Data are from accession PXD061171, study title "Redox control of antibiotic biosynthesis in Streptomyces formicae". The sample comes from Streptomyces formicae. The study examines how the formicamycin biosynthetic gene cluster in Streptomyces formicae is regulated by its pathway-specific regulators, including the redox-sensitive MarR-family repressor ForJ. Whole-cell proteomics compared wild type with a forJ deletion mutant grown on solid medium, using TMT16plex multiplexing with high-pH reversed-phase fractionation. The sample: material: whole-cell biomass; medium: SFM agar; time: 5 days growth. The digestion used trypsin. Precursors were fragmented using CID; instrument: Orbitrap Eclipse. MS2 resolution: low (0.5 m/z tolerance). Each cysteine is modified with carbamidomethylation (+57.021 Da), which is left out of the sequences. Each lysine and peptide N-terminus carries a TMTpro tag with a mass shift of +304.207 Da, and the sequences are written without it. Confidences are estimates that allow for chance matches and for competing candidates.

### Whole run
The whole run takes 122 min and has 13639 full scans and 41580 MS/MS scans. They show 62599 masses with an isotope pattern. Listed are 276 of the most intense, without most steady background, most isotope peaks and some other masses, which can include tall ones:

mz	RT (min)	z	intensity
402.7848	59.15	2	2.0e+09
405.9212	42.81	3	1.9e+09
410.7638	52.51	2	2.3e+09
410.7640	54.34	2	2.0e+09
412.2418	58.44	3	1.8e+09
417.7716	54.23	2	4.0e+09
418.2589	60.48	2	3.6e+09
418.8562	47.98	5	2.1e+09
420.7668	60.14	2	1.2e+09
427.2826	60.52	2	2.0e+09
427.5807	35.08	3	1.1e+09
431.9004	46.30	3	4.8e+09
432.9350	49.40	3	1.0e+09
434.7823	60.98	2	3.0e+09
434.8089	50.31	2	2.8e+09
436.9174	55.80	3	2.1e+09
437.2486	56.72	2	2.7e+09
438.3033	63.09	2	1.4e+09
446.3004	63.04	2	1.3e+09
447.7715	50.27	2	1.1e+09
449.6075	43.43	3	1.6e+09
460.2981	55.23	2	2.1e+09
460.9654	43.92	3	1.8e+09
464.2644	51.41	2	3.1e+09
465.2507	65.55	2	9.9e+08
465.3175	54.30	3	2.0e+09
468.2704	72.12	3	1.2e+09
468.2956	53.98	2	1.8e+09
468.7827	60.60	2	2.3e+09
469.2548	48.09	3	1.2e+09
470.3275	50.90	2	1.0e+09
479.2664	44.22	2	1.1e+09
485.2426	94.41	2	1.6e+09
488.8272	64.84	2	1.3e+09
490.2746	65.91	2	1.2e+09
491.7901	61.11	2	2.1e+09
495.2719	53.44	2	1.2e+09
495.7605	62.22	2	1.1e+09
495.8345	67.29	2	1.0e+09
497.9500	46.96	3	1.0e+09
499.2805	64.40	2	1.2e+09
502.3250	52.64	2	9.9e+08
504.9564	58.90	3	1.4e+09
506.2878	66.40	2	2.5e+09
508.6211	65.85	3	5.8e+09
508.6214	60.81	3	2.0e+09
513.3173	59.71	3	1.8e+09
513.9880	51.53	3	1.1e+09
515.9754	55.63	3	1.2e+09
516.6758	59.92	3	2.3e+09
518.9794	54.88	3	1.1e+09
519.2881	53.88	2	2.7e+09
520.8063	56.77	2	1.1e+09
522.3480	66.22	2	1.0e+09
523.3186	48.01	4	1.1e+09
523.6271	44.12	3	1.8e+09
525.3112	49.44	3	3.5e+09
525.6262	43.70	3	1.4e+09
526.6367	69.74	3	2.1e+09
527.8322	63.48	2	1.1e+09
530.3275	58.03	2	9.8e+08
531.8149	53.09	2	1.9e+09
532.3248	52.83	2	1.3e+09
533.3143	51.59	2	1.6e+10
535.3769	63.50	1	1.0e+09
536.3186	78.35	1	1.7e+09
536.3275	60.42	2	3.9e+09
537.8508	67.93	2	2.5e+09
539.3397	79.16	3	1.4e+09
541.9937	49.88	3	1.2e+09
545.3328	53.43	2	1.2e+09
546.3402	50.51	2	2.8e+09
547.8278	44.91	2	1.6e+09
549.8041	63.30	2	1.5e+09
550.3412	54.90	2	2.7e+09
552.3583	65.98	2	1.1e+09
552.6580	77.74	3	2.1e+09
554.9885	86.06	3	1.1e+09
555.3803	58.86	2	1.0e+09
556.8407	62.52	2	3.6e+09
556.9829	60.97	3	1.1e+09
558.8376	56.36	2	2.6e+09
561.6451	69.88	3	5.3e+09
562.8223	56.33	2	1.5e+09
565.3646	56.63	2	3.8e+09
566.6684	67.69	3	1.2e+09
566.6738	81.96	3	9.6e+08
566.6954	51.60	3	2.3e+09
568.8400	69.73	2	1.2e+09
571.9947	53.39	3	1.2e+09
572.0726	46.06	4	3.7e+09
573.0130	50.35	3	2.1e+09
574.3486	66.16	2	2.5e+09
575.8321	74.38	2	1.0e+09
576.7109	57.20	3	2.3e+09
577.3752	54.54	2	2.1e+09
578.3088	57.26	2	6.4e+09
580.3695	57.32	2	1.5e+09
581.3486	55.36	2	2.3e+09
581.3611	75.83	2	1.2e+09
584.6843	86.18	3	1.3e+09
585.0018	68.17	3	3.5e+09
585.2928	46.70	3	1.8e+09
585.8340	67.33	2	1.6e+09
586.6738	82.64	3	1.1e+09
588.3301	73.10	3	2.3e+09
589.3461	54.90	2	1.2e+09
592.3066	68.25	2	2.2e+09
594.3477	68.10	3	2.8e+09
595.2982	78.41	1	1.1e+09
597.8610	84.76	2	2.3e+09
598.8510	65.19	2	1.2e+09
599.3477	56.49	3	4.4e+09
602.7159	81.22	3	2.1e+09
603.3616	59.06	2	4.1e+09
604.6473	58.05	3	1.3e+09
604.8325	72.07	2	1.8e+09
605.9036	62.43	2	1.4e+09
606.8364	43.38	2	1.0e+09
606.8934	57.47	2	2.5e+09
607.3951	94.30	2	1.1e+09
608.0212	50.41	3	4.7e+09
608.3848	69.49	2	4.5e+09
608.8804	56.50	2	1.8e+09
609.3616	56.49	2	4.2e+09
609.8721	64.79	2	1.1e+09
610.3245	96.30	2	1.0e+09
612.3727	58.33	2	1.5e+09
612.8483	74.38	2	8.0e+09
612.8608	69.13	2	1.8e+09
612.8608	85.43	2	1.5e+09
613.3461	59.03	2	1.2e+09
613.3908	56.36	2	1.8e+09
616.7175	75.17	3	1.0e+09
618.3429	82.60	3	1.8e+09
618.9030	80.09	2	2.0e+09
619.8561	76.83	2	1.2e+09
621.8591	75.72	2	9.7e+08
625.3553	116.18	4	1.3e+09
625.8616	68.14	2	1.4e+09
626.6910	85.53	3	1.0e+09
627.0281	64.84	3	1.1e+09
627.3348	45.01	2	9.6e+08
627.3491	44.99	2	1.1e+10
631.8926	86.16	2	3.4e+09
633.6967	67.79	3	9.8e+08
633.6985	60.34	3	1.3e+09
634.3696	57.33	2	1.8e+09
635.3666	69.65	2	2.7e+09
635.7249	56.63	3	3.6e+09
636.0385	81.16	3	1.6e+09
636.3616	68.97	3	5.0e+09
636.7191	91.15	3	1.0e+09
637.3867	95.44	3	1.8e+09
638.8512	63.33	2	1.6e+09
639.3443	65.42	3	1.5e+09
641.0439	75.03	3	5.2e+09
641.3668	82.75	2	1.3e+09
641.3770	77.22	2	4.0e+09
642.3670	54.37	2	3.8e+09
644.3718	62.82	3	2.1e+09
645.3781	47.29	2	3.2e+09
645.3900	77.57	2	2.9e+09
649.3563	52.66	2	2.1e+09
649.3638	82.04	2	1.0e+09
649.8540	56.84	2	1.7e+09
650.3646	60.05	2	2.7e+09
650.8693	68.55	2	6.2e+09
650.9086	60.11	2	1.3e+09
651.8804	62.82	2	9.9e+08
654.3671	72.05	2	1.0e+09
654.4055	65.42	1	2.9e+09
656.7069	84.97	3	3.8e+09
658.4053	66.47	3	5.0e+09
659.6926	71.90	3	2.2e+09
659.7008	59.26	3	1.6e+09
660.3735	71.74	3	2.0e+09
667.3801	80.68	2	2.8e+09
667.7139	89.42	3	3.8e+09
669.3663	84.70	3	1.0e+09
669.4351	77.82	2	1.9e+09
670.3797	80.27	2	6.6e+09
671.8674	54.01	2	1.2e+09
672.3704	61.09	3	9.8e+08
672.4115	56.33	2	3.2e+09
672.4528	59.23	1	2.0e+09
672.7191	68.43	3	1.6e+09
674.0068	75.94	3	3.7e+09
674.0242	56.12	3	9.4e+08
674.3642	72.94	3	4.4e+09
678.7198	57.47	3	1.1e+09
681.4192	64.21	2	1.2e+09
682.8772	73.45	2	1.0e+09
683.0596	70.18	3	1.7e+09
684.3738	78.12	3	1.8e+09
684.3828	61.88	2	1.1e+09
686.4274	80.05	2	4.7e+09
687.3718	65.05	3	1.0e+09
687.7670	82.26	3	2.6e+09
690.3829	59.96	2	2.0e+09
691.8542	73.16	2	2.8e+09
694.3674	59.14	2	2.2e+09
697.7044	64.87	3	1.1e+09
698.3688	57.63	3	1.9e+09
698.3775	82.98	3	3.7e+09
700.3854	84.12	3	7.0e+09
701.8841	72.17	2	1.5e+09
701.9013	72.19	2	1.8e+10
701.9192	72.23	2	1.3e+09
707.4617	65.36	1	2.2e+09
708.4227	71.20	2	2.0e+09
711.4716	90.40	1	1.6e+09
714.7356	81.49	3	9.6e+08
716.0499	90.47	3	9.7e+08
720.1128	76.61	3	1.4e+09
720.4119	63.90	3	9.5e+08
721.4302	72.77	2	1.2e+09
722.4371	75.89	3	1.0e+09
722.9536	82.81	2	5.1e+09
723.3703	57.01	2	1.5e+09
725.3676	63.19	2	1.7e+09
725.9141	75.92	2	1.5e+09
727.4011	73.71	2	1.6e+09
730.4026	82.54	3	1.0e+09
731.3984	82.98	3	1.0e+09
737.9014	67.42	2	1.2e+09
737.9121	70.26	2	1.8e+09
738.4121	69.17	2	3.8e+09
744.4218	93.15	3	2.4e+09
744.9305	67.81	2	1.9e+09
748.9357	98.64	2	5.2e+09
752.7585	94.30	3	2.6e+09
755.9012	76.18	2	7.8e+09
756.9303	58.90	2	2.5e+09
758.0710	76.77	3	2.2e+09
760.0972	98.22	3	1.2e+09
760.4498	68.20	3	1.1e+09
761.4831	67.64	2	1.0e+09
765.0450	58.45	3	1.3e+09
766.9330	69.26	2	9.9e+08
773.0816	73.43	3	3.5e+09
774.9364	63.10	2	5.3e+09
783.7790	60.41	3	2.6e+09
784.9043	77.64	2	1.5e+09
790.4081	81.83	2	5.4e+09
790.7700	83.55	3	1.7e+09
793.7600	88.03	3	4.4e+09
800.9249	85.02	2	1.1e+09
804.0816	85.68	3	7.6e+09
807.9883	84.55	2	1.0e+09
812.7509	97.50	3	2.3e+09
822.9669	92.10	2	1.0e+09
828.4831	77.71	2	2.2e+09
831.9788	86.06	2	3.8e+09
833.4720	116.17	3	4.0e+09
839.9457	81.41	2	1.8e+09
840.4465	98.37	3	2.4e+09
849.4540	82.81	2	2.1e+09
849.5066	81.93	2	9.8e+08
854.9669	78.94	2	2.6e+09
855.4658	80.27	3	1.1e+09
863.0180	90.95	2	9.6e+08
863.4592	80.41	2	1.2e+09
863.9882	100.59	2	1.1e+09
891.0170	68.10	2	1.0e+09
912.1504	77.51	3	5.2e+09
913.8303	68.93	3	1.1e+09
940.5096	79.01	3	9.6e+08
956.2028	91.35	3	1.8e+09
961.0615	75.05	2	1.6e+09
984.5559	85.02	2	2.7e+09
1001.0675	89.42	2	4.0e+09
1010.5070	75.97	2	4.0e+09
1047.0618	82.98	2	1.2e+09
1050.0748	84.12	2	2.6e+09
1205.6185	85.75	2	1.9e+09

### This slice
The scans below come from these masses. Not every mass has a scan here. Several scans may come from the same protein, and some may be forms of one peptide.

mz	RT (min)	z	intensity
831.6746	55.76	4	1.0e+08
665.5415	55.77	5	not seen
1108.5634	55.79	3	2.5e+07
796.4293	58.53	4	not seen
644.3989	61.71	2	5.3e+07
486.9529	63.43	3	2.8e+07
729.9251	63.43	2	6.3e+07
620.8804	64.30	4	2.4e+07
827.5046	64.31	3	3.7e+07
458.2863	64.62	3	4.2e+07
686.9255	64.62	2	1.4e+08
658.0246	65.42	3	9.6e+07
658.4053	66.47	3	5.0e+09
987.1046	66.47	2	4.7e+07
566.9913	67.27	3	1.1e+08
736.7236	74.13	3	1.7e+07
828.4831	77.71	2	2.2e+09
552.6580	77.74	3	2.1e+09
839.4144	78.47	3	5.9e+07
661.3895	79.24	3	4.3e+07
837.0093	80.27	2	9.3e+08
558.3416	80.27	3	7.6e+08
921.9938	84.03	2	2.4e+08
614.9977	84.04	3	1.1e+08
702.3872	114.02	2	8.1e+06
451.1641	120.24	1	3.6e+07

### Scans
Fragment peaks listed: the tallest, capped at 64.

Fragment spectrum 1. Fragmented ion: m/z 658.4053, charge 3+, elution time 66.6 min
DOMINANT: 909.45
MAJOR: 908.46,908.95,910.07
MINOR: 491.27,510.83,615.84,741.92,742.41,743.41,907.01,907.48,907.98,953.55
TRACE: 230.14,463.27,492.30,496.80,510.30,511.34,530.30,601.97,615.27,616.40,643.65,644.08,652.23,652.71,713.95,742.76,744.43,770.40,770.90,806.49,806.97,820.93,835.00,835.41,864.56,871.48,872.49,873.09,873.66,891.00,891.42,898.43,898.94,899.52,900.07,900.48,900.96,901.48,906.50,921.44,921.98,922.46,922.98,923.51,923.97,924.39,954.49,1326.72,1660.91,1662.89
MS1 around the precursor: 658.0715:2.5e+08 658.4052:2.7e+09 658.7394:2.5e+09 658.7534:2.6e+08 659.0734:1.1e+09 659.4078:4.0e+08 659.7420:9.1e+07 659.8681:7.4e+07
Peak identities:
- 741.92: y11(2+)
- 615.84: b6(2+)
- 743.41: y7
- 510.83: b4(2+)
- 491.27: b2
- 953.55: y9
- 713.95: b8(2+)
- 744.43: y7 13C
- 954.49: y9 13C
- 900.07: b12(2+)
- 770.40: b9(2+)
- 891.00: b12-H2O(2+)
- 864.56: b11(2+)
- 492.30: b2 13C
Proposed peptides:
1. GEPKPIPVLTSAR (99%)

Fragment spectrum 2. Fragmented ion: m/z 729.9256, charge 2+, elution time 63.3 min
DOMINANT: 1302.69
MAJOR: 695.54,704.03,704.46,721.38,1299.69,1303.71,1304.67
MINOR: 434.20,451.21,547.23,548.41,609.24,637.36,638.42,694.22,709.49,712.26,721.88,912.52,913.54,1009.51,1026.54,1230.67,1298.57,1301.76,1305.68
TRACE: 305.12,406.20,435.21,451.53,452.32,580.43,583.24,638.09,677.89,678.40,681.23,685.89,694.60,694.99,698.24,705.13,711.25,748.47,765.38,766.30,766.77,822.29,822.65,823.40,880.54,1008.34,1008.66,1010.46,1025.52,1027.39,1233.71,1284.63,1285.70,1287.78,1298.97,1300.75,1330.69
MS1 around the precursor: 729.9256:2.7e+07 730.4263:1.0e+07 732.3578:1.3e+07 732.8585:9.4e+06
Peak identities:
- 721.88: parent-NH3(2+)
- 434.20: b1
- 912.52: y5
- 637.36: y3
- 451.21: y1
- 547.23: b2
- 694.22: b3
- 748.47: y4-NH3
- 765.38: y4
- 580.43: y2
- 822.29: b4
- 1025.52: y6
- 406.20: a1
- 435.21: b1 13C
Proposed peptides:
1. EIFQGEK (90%)

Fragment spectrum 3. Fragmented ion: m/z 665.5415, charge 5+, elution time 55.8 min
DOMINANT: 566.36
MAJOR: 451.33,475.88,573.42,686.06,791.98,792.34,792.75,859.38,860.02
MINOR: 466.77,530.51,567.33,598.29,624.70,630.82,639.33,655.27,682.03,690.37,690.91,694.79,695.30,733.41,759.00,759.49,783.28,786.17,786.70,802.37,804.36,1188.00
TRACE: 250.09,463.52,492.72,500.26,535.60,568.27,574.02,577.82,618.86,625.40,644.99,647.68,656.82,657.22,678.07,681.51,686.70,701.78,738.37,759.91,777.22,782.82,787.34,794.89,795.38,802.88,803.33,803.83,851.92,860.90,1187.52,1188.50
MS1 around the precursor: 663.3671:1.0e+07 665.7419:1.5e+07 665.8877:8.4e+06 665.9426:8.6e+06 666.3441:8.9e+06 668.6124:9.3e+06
Peak identities:
- 566.36: y2
- 475.88: y6(2+)
- 859.38: b9(2+)
- 451.33: y1
- 567.33: y2 13C
- 802.37: b8(2+)
- 694.79: b6(2+)
- 1188.00: b16(2+)
- 804.36: y13(2+)
- 851.92: y14-H2O(2+)
- 794.89: y13-H2O(2+)
- 577.82: b4(2+)
- 738.37: b7(2+)
Proposed peptides:
1. KCEQYASQNPGCAN[+0.9840]GVPTSVDK (45%)
2. KCEQYASQN[+0.9840]PGCANGVPTSVDK (10%)
These differ only in where the modification sits.

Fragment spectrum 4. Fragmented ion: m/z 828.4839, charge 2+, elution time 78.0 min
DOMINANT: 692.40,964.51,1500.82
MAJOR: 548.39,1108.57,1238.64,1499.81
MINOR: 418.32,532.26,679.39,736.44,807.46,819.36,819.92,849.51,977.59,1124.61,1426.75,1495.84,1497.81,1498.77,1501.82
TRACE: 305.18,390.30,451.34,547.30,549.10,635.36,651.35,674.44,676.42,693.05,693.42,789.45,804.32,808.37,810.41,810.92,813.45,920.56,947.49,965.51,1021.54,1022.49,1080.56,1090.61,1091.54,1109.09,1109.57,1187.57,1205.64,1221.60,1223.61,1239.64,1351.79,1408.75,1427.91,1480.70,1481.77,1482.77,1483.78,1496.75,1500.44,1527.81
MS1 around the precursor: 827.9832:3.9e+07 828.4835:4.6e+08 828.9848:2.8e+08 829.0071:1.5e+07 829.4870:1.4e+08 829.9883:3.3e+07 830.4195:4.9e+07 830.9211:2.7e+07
Peak identities:
- 964.51: b6
- 692.40: y4
- 548.39: y2
- 1108.57: b8
- 1238.64: y9
- 819.36: parent-H2O(2+)
- 849.51: b5
- 807.46: y5
- 977.59: y7
- 418.32: b1
- 679.39: b3
- 532.26: b2
- 1124.61: y8
- 736.44: b4
- 965.51: b6 13C
- 1021.54: b7
- 1090.61: b8-H2O
- 635.36: y3
- 451.34: y1
- 920.56: y6
- 674.44: y4-H2O
- 1080.56: a8
- 651.35: a3
- 390.30: a1
- 1239.64: y9 13C
- 947.49: b6-NH3
- 789.45: y5-H2O
- 1205.64: b9
- 1221.60: y9-NH3
- 1187.57: b9-H2O
- 1022.49: b7 13C
- 808.37: y5 13C
Proposed peptides:
1. LNFGLDGSPK (99%)

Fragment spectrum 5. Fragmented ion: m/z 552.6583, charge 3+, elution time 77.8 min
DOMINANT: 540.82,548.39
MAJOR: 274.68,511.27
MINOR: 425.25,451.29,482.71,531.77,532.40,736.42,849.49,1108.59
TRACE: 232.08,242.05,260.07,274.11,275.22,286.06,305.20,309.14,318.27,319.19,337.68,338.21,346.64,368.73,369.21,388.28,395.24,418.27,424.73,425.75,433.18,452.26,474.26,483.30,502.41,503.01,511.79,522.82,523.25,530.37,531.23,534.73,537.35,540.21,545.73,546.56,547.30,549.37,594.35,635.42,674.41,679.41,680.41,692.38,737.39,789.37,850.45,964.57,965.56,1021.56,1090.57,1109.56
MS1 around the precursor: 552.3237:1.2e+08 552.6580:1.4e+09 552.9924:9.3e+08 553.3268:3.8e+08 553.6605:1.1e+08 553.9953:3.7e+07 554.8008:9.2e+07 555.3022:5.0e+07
The same neutral mass as scan 4, at another charge and at about the same time. Recurring here: that scan's b5, b6, b7, b8, y1, y2, y3 and y4.
Peak identities:
- 548.39: y2
- 274.68: y2(2+)
- 511.27: b7(2+)
- 425.25: b5(2+)
- 532.40: b2
- 849.49: b5
- 1108.59: b8
- 451.29: y1
- 736.42: b4
- 482.71: b6(2+)
- 1109.56: b8 13C
- 368.73: b4(2+)
- 964.57: b6
- 530.37: y2-H2O
- 679.41: b3
- 850.45: b5 13C
- 692.38: y4
- 318.27: y3(2+)
- 737.39: b4 13C
- 549.37: y2 13C
- 965.56: b6 13C
- 594.35: b9-H2O(2+)
- 1021.56: b7
- 418.27: b1
- 674.41: y4-H2O
- 531.23: y2-H2O 13C
- 635.42: y3
- 452.26: y1 13C
- 1090.57: b8-H2O
- 680.41: b3 13C
Proposed peptides:
1. LNFGLDGSPK (99%)

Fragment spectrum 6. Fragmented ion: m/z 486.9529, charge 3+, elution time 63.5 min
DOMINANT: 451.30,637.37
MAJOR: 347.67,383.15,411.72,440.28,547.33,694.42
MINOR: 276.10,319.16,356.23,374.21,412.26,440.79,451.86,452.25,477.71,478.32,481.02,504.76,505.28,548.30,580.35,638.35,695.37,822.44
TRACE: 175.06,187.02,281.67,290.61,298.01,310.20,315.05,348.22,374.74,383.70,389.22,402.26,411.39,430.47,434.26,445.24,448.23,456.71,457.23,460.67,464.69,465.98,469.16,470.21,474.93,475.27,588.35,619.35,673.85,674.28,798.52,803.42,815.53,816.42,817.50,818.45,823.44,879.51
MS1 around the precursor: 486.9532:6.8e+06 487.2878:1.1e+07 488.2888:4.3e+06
The same neutral mass as scan 2, in a different charge state and at about the same time. Shared peaks include that scan's b1, b2, b3, b4, y1, y2 and y3.
Peak identities:
- 451.30: y1
- 637.37: y3
- 411.72: b4(2+)
- 440.28: b5(2+)
- 694.42: b3
- 547.33: b2
- 347.67: b3(2+)
- 383.15: y4(2+)
- 822.44: b4
- 580.35: y2
- 638.35: y3 13C
- 319.16: y3(2+)
- 481.02: parent-H2O(3+)
- 374.21: y4-H2O(2+)
- 695.37: b3 13C
- 548.30: b2 13C
- 619.35: y3-H2O
- 434.26: b1
- 823.44: b4 13C
- 456.71: y5(2+)
- 879.51: b5
Proposed peptides:
1. EIFQGEK (99%)

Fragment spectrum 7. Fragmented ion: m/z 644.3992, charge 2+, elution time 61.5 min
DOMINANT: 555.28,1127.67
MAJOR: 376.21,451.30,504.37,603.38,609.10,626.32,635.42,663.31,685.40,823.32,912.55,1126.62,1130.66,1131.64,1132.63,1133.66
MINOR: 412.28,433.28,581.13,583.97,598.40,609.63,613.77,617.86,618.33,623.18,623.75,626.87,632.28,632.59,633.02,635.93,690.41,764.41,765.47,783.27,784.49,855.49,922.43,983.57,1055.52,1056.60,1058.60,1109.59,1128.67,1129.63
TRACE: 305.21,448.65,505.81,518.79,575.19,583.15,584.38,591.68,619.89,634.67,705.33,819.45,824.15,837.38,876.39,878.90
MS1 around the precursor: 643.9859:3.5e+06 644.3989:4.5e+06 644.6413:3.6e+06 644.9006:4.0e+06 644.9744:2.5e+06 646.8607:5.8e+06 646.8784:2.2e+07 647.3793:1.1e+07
Peak identities:
- 603.38: b4
- 635.42: parent-H2O(2+)
- 685.40: y3
- 912.55: y6
- 451.30: y1
- 504.37: b3
- 376.21: b1
- 784.49: y4
- 690.41: b5
- 598.40: y2
- 855.49: y5
- 433.28: b2
- 819.45: b6-H2O
- 837.38: b6
Proposed peptides:
1. AGAVSFK (99%)

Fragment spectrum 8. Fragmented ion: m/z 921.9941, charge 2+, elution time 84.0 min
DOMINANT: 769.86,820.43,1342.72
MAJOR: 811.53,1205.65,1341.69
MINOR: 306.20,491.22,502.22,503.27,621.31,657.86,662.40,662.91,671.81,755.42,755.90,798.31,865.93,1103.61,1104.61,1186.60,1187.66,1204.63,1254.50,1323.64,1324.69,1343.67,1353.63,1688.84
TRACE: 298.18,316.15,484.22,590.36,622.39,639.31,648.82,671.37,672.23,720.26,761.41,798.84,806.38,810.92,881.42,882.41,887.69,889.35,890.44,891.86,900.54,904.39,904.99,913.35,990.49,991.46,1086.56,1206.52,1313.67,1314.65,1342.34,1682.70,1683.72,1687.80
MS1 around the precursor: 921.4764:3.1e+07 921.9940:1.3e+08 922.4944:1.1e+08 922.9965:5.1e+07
Peak identities:
- 769.86: b11(2+)
- 820.43: b12(2+)
- 1341.69: b9
- 1204.63: b8
- 502.22: y4
- 1324.69: b9-NH3
- 621.31: y5-H2O
- 1103.61: b7
- 1187.66: b8-NH3
- 491.22: b1
- 306.20: y2
- 1323.64: b9-H2O
- 1186.60: b8-H2O
- 671.37: b9(2+)
- 990.49: b6
- 639.31: y5
- 622.39: y5-H2O 13C
- 761.41: b4
- 1086.56: b7-NH3
- 889.35: b5
- 484.22: y4-H2O
- 590.36: b2
- 1313.67: a9
Proposed peptides:
1. WVNGQTLTHPVTW (99%)

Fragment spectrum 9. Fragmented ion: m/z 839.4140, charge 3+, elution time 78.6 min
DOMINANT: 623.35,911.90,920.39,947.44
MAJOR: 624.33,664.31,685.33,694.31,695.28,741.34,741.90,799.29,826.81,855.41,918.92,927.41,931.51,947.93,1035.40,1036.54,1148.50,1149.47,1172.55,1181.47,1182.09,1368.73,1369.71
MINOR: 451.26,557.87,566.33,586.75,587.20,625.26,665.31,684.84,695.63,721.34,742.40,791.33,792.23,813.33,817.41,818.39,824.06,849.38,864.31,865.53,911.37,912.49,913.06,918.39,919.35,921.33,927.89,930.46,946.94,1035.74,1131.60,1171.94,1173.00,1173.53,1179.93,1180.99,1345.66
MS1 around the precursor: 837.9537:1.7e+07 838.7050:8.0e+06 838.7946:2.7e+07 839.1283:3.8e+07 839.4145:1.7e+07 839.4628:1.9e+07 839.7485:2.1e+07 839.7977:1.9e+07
Peak identities:
- 920.39: b5
- 685.33: y12(2+)
- 664.31: y6 or b3
- 799.29: y14(2+)
- 1368.73: y12
- 1148.50: b7
- 1172.55: y10
- 741.34: b10(2+)
- 1149.47: b7 13C
- 927.41: y16(2+) or b13(2+)
- 921.33: b5 13C
- 721.34: y7
- 849.38: y8
- 1171.94: b18(2+)
- 586.75: y10(2+)
Proposed peptides:
1. DEDQQPMPVHWQGFSLAAR (99%)

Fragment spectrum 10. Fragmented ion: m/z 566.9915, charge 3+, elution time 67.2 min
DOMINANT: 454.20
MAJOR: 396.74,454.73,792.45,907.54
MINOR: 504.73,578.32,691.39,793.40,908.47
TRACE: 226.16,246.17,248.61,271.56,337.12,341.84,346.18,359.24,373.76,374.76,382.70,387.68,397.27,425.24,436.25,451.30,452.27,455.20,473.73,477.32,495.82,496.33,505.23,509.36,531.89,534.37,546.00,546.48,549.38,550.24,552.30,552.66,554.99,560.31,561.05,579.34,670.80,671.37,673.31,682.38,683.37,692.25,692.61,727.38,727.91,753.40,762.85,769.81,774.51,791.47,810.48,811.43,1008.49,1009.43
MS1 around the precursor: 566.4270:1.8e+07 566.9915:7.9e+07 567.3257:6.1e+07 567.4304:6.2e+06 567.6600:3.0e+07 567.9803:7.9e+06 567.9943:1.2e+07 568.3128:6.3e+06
Peak identities:
- 454.20: y8(2+)
- 792.45: b5
- 907.54: y8
- 396.74: b5(2+) or y7-H2O(2+)
- 691.39: b4
- 578.32: b3
- 504.73: y9(2+)
- 908.47: y8 13C
- 793.40: b5 13C
- 682.38: y5
- 561.05: parent-H2O(3+)
- 496.33: y4
- 810.48: y7
- 1008.49: y9
- 560.31: b3-H2O
- 552.30: y10-H2O(2+)
- 670.80: b10(2+)
- 692.25: b4 13C
- 774.51: b5-H2O
- 753.40: y6
- 359.24: y3
- 727.38: b11(2+)
- 811.43: y7 13C
- 579.34: b3 13C
- 477.32: b2
- 683.37: y5 13C
- 473.73: b7(2+)
- 1009.43: y9 13C
Proposed peptides:
1. ATTITPGAWHLAR (99%)

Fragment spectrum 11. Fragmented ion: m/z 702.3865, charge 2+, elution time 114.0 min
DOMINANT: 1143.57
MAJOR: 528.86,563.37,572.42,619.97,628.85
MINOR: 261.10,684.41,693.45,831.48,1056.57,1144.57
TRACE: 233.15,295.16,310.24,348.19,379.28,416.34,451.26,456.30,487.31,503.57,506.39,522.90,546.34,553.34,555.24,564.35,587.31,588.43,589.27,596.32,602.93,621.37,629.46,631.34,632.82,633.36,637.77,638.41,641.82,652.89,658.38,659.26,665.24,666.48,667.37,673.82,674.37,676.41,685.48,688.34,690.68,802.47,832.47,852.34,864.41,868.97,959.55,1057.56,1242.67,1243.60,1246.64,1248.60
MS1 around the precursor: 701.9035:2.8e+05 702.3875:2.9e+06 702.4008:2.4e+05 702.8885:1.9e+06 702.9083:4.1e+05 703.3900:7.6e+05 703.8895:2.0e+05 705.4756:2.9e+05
Peak identities: none
Proposed peptides: no peptide assigned

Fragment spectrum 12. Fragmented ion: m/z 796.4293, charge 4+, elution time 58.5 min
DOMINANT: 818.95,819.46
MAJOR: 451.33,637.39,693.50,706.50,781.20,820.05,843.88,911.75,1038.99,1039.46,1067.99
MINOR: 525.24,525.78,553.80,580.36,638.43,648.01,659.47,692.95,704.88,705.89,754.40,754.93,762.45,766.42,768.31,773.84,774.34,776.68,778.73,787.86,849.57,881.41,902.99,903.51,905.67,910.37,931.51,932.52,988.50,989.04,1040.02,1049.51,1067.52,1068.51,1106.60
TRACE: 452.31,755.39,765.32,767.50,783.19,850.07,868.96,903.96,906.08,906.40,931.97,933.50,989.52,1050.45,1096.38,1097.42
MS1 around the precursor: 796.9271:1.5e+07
Peak identities:
- 818.95: b9(2+)
- 637.39: y3
- 451.33: y1
- 1039.46: b14(2+)
- 1067.99: b15(2+)
- 988.50: b13(2+)
- 754.40: b8(2+)
- 766.42: y4
- 902.99: b11(2+)
- 580.36: y2
- 1049.51: y7
- 881.41: y5
- 638.43: y3 13C
- 773.84: y13(2+)
- 648.01: b6(2+)
- 931.51: b12(2+)
- 1106.60: y8
- 704.88: b7(2+)
- 1050.45: y7 13C
- 767.50: y4 13C
- 452.31: y1 13C
Proposed peptides:
1. VKGQCLNVEPAGNTGPADEGEK (99%)

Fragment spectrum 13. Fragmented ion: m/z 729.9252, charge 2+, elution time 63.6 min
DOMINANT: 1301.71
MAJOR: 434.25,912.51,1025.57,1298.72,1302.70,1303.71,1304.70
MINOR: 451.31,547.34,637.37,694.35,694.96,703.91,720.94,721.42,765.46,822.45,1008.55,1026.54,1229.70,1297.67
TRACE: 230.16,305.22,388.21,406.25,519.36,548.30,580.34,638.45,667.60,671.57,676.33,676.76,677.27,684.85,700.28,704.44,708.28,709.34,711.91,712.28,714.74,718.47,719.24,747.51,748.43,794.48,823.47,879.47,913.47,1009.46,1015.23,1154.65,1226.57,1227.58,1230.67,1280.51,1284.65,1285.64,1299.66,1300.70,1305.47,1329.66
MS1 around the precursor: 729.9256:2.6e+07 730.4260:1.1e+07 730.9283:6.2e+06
Same precursor as scan 2 and at about the same time. The peaks in common include that scan's b3, b4, y1, y2, y3, y4, y5 and y6.
Peak identities:
- 912.51: y5
- 434.25: b1
- 1025.57: y6
- 1008.55: b6
- 547.34: b2
- 637.37: y3
- 720.94: parent-H2O(2+)
- 694.35: b3
- 822.45: b4
- 451.31: y1
- 765.46: y4
- 1026.54: y6 13C
- 879.47: b5
- 748.43: y4-NH3
- 580.34: y2
- 747.51: y4-H2O
- 406.25: a1
- 913.47: y5 13C
- 1009.46: b6 13C
- 519.36: a2
- 823.47: b4 13C
- 794.48: a4
- 548.30: b2 13C
- 638.45: y3 13C
- 676.33: b3-H2O
Proposed peptides:
1. EIFQGEK (99%)

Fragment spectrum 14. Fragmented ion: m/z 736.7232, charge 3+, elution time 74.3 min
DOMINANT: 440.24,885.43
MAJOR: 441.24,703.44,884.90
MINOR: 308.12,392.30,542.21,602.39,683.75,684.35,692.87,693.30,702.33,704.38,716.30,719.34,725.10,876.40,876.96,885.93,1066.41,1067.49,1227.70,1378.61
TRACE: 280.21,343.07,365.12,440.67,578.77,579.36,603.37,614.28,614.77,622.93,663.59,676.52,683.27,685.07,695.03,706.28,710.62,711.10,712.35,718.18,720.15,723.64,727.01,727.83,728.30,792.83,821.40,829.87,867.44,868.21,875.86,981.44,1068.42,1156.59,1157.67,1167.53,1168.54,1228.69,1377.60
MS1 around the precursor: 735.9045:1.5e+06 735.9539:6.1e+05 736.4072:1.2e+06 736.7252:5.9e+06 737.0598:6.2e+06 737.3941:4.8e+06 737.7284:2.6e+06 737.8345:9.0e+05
Peak identities:
- 440.24: y5
- 885.43: b14(2+)
- 703.44: b4
- 392.30: b1
- 704.38: b4 13C
- 602.39: b3
- 1227.70: b9
- 1228.69: b9 13C
- 614.77: b9(2+)
- 821.40: b13(2+)
- 981.44: y10
- 1156.59: b8
- 343.07: y4
- 867.44: y9
Proposed peptides:
1. SPLTPQDLANQNGQPPLGG (90%)

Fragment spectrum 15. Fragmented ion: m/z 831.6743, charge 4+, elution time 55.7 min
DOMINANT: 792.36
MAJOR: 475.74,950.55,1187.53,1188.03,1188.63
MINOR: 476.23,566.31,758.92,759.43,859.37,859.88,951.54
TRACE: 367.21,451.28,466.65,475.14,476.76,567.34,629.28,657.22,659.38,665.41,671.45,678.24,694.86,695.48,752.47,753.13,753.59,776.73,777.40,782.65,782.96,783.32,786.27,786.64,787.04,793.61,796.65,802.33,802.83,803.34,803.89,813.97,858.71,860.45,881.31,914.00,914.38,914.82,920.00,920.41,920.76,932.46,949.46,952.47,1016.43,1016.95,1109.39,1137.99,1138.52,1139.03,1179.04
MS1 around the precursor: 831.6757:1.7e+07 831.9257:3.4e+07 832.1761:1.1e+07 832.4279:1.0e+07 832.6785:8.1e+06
Peak identities:
- 1188.03: b16(2+)
- 950.55: y6
- 475.74: y6(2+)
- 951.54: y6 13C
- 566.31: y2
- 859.37: b9(2+)
- 752.47: y4
- 665.41: y3
- 567.34: y2 13C
- 451.28: y1
- 1137.99: b15(2+)
Proposed peptides:
1. KCEQYASQNPGCAN[+0.9840]GVPTSVDK (55%)
2. KCEQYASQ[+0.9840]NPGCANGVPTSVDK (10%)
3. KCEQYASQN[+0.9840]PGCANGVPTSVDK (10%)
These differ only in where the modification sits.

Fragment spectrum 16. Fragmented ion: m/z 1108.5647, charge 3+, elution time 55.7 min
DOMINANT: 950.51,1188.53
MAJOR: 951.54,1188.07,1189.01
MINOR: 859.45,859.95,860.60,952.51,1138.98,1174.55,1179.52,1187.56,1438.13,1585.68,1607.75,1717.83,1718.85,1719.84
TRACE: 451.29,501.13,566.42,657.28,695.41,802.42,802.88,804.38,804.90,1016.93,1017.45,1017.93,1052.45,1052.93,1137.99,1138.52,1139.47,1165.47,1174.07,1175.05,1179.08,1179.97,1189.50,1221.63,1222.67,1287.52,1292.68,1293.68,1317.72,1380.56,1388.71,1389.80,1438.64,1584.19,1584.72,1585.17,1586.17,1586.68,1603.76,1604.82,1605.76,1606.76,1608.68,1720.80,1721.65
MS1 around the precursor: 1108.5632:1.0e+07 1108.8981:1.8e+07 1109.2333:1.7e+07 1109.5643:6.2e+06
Peak identities:
- 950.51: y6
- 951.54: y6 13C
- 1188.07: b16(2+)
- 1585.68: b8-H2O
- 1717.83: b9
- 859.45: b9(2+)
- 451.29: y1
- 804.38: y13(2+)
- 1138.52: b15(2+)
- 1221.63: y9
- 1606.76: y13
- 1389.80: b6 13C
- 1388.71: b6
- 566.42: y2
- 1603.76: b8
- 1222.67: y9 13C
- 1317.72: b5
- 802.42: b8(2+)
- 1292.68: y10
Proposed peptides:
1. KCEQYASQNPGCAN[+0.9840]GVPTSVDK (85%)

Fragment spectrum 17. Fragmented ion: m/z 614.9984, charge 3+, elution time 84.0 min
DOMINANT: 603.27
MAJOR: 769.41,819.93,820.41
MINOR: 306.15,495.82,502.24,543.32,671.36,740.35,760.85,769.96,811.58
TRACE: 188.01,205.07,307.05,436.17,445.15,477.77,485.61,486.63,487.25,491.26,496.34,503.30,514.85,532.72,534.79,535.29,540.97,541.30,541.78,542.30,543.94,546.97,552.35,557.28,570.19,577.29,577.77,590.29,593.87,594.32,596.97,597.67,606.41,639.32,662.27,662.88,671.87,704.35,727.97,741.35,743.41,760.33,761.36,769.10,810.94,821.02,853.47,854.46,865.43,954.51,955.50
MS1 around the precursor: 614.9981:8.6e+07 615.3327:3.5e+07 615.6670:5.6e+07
The same neutral mass as scan 8, at another charge and at about the same time. Recurring here: scan 8's b1, b2, b9(2+), b11(2+), y2, y4 and y5.
Peak identities:
- 603.27: b8(2+)
- 819.93: b12(2+)
- 769.41: b11(2+)
- 671.36: b9(2+)
- 306.15: y2
- 760.85: b11-H2O(2+) or b11-NH3(2+)
- 502.24: y4
- 740.35: y6
- 543.32: b7-H2O(2+)
- 495.82: b6(2+)
- 810.94: b12-H2O(2+)
- 205.07: y1
- 853.47: y7
- 954.51: y8
- 639.32: y5
- 704.35: b3
- 491.26: b1
- 590.29: b2
- 477.77: y8(2+)
- 743.41: b4-H2O
- 552.35: b7(2+)
- 955.50: y8 13C
- 503.30: y4 13C
- 741.35: y6 13C
- 854.46: y7 13C
Proposed peptides:
1. WVNGQTLTHPVTW (99%)

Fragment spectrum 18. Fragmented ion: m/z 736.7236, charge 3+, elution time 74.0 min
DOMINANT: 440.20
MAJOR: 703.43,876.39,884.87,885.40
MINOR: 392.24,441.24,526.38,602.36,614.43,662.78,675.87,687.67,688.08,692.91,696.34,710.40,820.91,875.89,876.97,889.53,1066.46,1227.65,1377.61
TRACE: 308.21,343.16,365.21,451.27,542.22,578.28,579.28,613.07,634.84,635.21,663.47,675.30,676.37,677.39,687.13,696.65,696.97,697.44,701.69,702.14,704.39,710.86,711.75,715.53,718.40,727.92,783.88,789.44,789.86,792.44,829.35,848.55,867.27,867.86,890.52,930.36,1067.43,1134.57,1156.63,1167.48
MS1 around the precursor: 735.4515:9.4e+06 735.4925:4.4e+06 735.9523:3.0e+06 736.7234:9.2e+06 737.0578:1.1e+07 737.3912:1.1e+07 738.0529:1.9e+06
Same precursor as scan 14 and at about the same time. Shared peaks include that scan's b4, b8, b9, b9(2+), b13(2+), y4, y5 and y9.
Peak identities:
- 440.20: y5
- 884.87: b14(2+)
- 703.43: b4
- 876.39: b14-H2O(2+)
- 392.24: b1
- 441.24: y5 13C
- 602.36: b3
- 614.43: b9(2+)
- 1227.65: b9
- 820.91: b13(2+)
- 704.39: b4 13C
- 792.44: b12(2+)
- 1156.63: b8
- 343.16: y4
- 867.27: y9
Proposed peptides:
1. SPLTPQDLANQNGQPPLGG (90%)

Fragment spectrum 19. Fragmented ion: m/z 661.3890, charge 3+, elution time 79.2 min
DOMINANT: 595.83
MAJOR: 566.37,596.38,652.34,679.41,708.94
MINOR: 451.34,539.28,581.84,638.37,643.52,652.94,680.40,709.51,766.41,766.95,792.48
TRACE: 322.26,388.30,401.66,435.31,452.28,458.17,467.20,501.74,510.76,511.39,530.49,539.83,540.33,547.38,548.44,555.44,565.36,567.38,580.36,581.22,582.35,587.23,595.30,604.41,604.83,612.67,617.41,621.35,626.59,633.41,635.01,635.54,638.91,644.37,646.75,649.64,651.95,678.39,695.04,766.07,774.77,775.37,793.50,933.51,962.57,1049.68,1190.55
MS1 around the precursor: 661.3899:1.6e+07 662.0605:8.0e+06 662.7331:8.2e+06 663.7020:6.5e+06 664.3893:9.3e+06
Peak identities:
- 595.83: b8(2+)
- 566.37: y2
- 679.41: y3
- 652.34: b9(2+)
- 708.94: b10(2+)
- 766.41: b11(2+)
- 451.34: y1
- 792.48: y4
- 539.28: b7(2+)
- 581.84: y8(2+)
- 643.52: b9-H2O(2+)
- 680.40: y3 13C
- 530.49: b7-H2O(2+)
- 567.38: y2 13C
- 548.44: y2-H2O
- 793.50: y4 13C
- 452.28: y1 13C
- 510.76: b6(2+)
- 962.57: y6
- 1049.68: y7
- 933.51: b5
- 1190.55: b8
Proposed peptides:
1. HYNTLSGLILDK (99%)

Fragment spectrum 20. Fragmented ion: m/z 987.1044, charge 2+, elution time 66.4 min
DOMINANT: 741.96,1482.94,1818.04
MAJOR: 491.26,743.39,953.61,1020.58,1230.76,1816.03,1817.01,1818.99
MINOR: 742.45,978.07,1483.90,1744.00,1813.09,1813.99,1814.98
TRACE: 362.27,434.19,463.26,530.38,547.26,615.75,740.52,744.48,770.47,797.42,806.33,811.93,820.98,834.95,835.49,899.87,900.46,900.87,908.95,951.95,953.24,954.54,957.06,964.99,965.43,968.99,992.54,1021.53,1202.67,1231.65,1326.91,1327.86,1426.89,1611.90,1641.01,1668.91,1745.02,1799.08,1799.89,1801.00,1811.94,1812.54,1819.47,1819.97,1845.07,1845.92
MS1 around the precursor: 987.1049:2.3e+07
Same neutral mass as scan 1, at another charge and at about the same time. The peaks in common include scan 1's b2, b6(2+), b9(2+), y7, y9 and y11(2+).
Peak identities:
- 1482.94: y11
- 741.96: y11(2+)
- 953.61: y9
- 1230.76: b6
- 743.39: y7
- 1020.58: b4
- 491.26: b2
- 1483.90: y11 13C
- 978.07: parent-H2O(2+)
- 1426.89: b8
- 1799.08: b12
- 1231.65: b6 13C
- 1202.67: a6
- 615.75: b6(2+)
- 1799.89: b12 13C
- 954.54: y9 13C
- 744.48: y7 13C
- 770.47: b9(2+)
- 1611.90: y12
- 1641.01: b10
- 547.26: y5
- 463.26: a2
- 820.98: b10(2+)
- 1021.53: b4 13C
- 434.19: y4
- 362.27: b1
- 992.54: a4
- 530.38: y5-NH3
- 1327.86: b7
Proposed peptides:
1. GEPKPIPVLTSAR (99%)

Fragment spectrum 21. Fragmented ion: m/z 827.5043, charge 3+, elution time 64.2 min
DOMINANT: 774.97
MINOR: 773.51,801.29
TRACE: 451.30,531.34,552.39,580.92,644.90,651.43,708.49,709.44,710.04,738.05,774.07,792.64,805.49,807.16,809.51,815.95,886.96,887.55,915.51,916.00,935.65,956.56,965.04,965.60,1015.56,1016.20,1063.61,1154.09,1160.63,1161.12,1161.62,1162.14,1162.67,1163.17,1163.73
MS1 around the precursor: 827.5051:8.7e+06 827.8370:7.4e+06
Peak identities:
- 773.51: b9(2+)
- 552.39: y2
- 709.44: b7(2+)
- 965.04: b13(2+)
- 708.49: y4
- 886.96: b11(2+)
- 815.95: y13(2+)
- 915.51: b12(2+)
- 738.05: b8(2+)
- 580.92: b5(2+)
- 644.90: b6(2+)
- 1063.61: y8
Proposed peptides:
1. NKPIVQEGALNGVTK (99%)

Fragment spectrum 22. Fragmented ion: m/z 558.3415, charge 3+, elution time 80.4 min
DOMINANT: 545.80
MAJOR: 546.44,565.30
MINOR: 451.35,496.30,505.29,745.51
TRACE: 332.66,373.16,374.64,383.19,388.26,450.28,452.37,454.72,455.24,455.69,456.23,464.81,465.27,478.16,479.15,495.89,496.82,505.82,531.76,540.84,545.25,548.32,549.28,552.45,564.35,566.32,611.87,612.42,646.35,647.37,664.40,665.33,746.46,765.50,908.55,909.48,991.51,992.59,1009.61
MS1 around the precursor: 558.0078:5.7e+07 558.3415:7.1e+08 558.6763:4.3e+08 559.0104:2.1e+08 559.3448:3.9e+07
Peak identities:
- 545.80: b7-H2O(2+)
- 565.30: y2
- 505.29: a2 or b6(2+)
- 496.30: b6-H2O(2+)
- 745.51: b4
- 451.35: y1
- 566.32: y2 13C
- 548.32: y2-NH3
- 664.40: y3
- 464.81: y5(2+)
- 908.55: b5
- 454.72: b5(2+)
- 383.19: y4(2+)
- 746.46: b4 13C
- 765.50: y4
- 332.66: y3(2+)
- 1009.61: b6
- 909.48: b5 13C
- 549.28: y2-NH3 13C
- 452.37: y1 13C
- 665.33: y3 13C
Proposed peptides:
1. DLLVYTVNK (99%)

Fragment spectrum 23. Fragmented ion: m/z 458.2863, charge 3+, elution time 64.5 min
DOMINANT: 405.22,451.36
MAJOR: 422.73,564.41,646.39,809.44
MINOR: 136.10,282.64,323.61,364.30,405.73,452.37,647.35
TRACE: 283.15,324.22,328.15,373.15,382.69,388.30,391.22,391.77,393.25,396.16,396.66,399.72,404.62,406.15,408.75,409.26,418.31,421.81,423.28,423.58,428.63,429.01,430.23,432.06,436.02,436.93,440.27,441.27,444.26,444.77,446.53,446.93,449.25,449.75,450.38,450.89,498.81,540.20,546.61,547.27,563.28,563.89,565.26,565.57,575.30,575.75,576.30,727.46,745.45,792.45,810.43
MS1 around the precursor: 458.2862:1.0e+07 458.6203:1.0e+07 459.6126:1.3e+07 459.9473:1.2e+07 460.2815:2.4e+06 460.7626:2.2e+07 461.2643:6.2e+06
Peak identities:
- 451.36: y1
- 405.22: b5(2+)
- 646.39: b4
- 564.41: y2
- 809.44: b5
- 323.61: b4(2+)
- 364.30: y3(2+)
- 452.37: y1 13C
- 282.64: y2(2+)
- 136.10: imm. Y
- 647.35: b4 13C
- 391.22: y4-NH3(2+) or y4-H2O(2+)
- 810.43: b5 13C
- 565.26: y2 13C
- 575.30: b3
- 727.46: y3
Proposed peptides:
1. GVNAYLK (90%)

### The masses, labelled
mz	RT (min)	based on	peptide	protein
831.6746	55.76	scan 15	KCEQYASQNPGCAN[+0.9840]GVPTSVDK (uncertain)	Amine oxidase (A0A291QHY4), if the peptide is right
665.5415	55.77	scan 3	KCEQYASQNPGCAN[+0.9840]GVPTSVDK (only a guess)	Amine oxidase (A0A291QHY4), if the peptide is right
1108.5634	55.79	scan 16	KCEQYASQNPGCAN[+0.9840]GVPTSVDK	Amine oxidase (A0A291QHY4)
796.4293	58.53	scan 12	VKGQCLNVEPAGNTGPADEGEK	Penicillin amidase (A0A291QA90)
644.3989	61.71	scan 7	AGAVSFK	ureC
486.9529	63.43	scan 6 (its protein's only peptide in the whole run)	EIFQGEK	pckG (rests on one peptide)
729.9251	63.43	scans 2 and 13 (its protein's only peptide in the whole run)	EIFQGEK	pckG (rests on one peptide)
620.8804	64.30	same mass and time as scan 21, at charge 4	NKPIVQEGALNGVTK	Penicillin amidase (A0A291QA90)
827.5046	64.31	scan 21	NKPIVQEGALNGVTK	Penicillin amidase (A0A291QA90)
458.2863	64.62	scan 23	GVNAYLK	Penicillin amidase (A0A291QA90)
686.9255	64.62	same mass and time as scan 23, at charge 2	GVNAYLK	Penicillin amidase (A0A291QA90)
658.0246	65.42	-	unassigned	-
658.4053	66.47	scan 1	GEPKPIPVLTSAR	Amine oxidase (A0A291QHY4)
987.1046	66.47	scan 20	GEPKPIPVLTSAR	Amine oxidase (A0A291QHY4)
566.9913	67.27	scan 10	ATTITPGAWHLAR	ureC
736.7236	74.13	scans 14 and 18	SPLTPQDLANQNGQPPLGG	Amine oxidase (A0A291QHY4)
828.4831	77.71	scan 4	LNFGLDGSPK	Amine oxidase (A0A291QHY4)
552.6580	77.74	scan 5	LNFGLDGSPK	Amine oxidase (A0A291QHY4)
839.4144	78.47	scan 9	DEDQQPMPVHWQGFSLAAR	Amine oxidase (A0A291QHY4)
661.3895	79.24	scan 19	HYNTLSGLILDK	Amine oxidase (A0A291QHY4)
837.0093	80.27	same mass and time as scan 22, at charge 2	DLLVYTVNK	Amine oxidase (A0A291QHY4)
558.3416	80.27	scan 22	DLLVYTVNK	Amine oxidase (A0A291QHY4)
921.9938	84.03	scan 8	WVNGQTLTHPVTW	Amine oxidase (A0A291QHY4)
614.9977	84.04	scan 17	WVNGQTLTHPVTW	Amine oxidase (A0A291QHY4)
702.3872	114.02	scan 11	unassigned	-
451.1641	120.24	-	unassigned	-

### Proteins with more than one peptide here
- Scans 1, 4, 5, 8, 9, 14, 16, 17, 18, 19, 20 and 22: 8 peptides of Amine oxidase (KY5_6313, A0A291QHY4). These scans cover residues 71-82, 89-101, 187-195, 257-266, 352-386, 397-415 and 421-439 of its 439 residues. Scans 3 and 15 may belong here too.
- Scans 7 and 10: 2 peptides of Urease subunit alpha (ureC, A0A291Q0W6). These scans cover residues 174-186 and 218-224 of its 573 residues.
- Scans 12, 21 and 23: 3 peptides of Penicillin amidase (KY5_3385c, A0A291QA90). These scans cover residues 160-166, 241-255 and 695-716 of its 915 residues.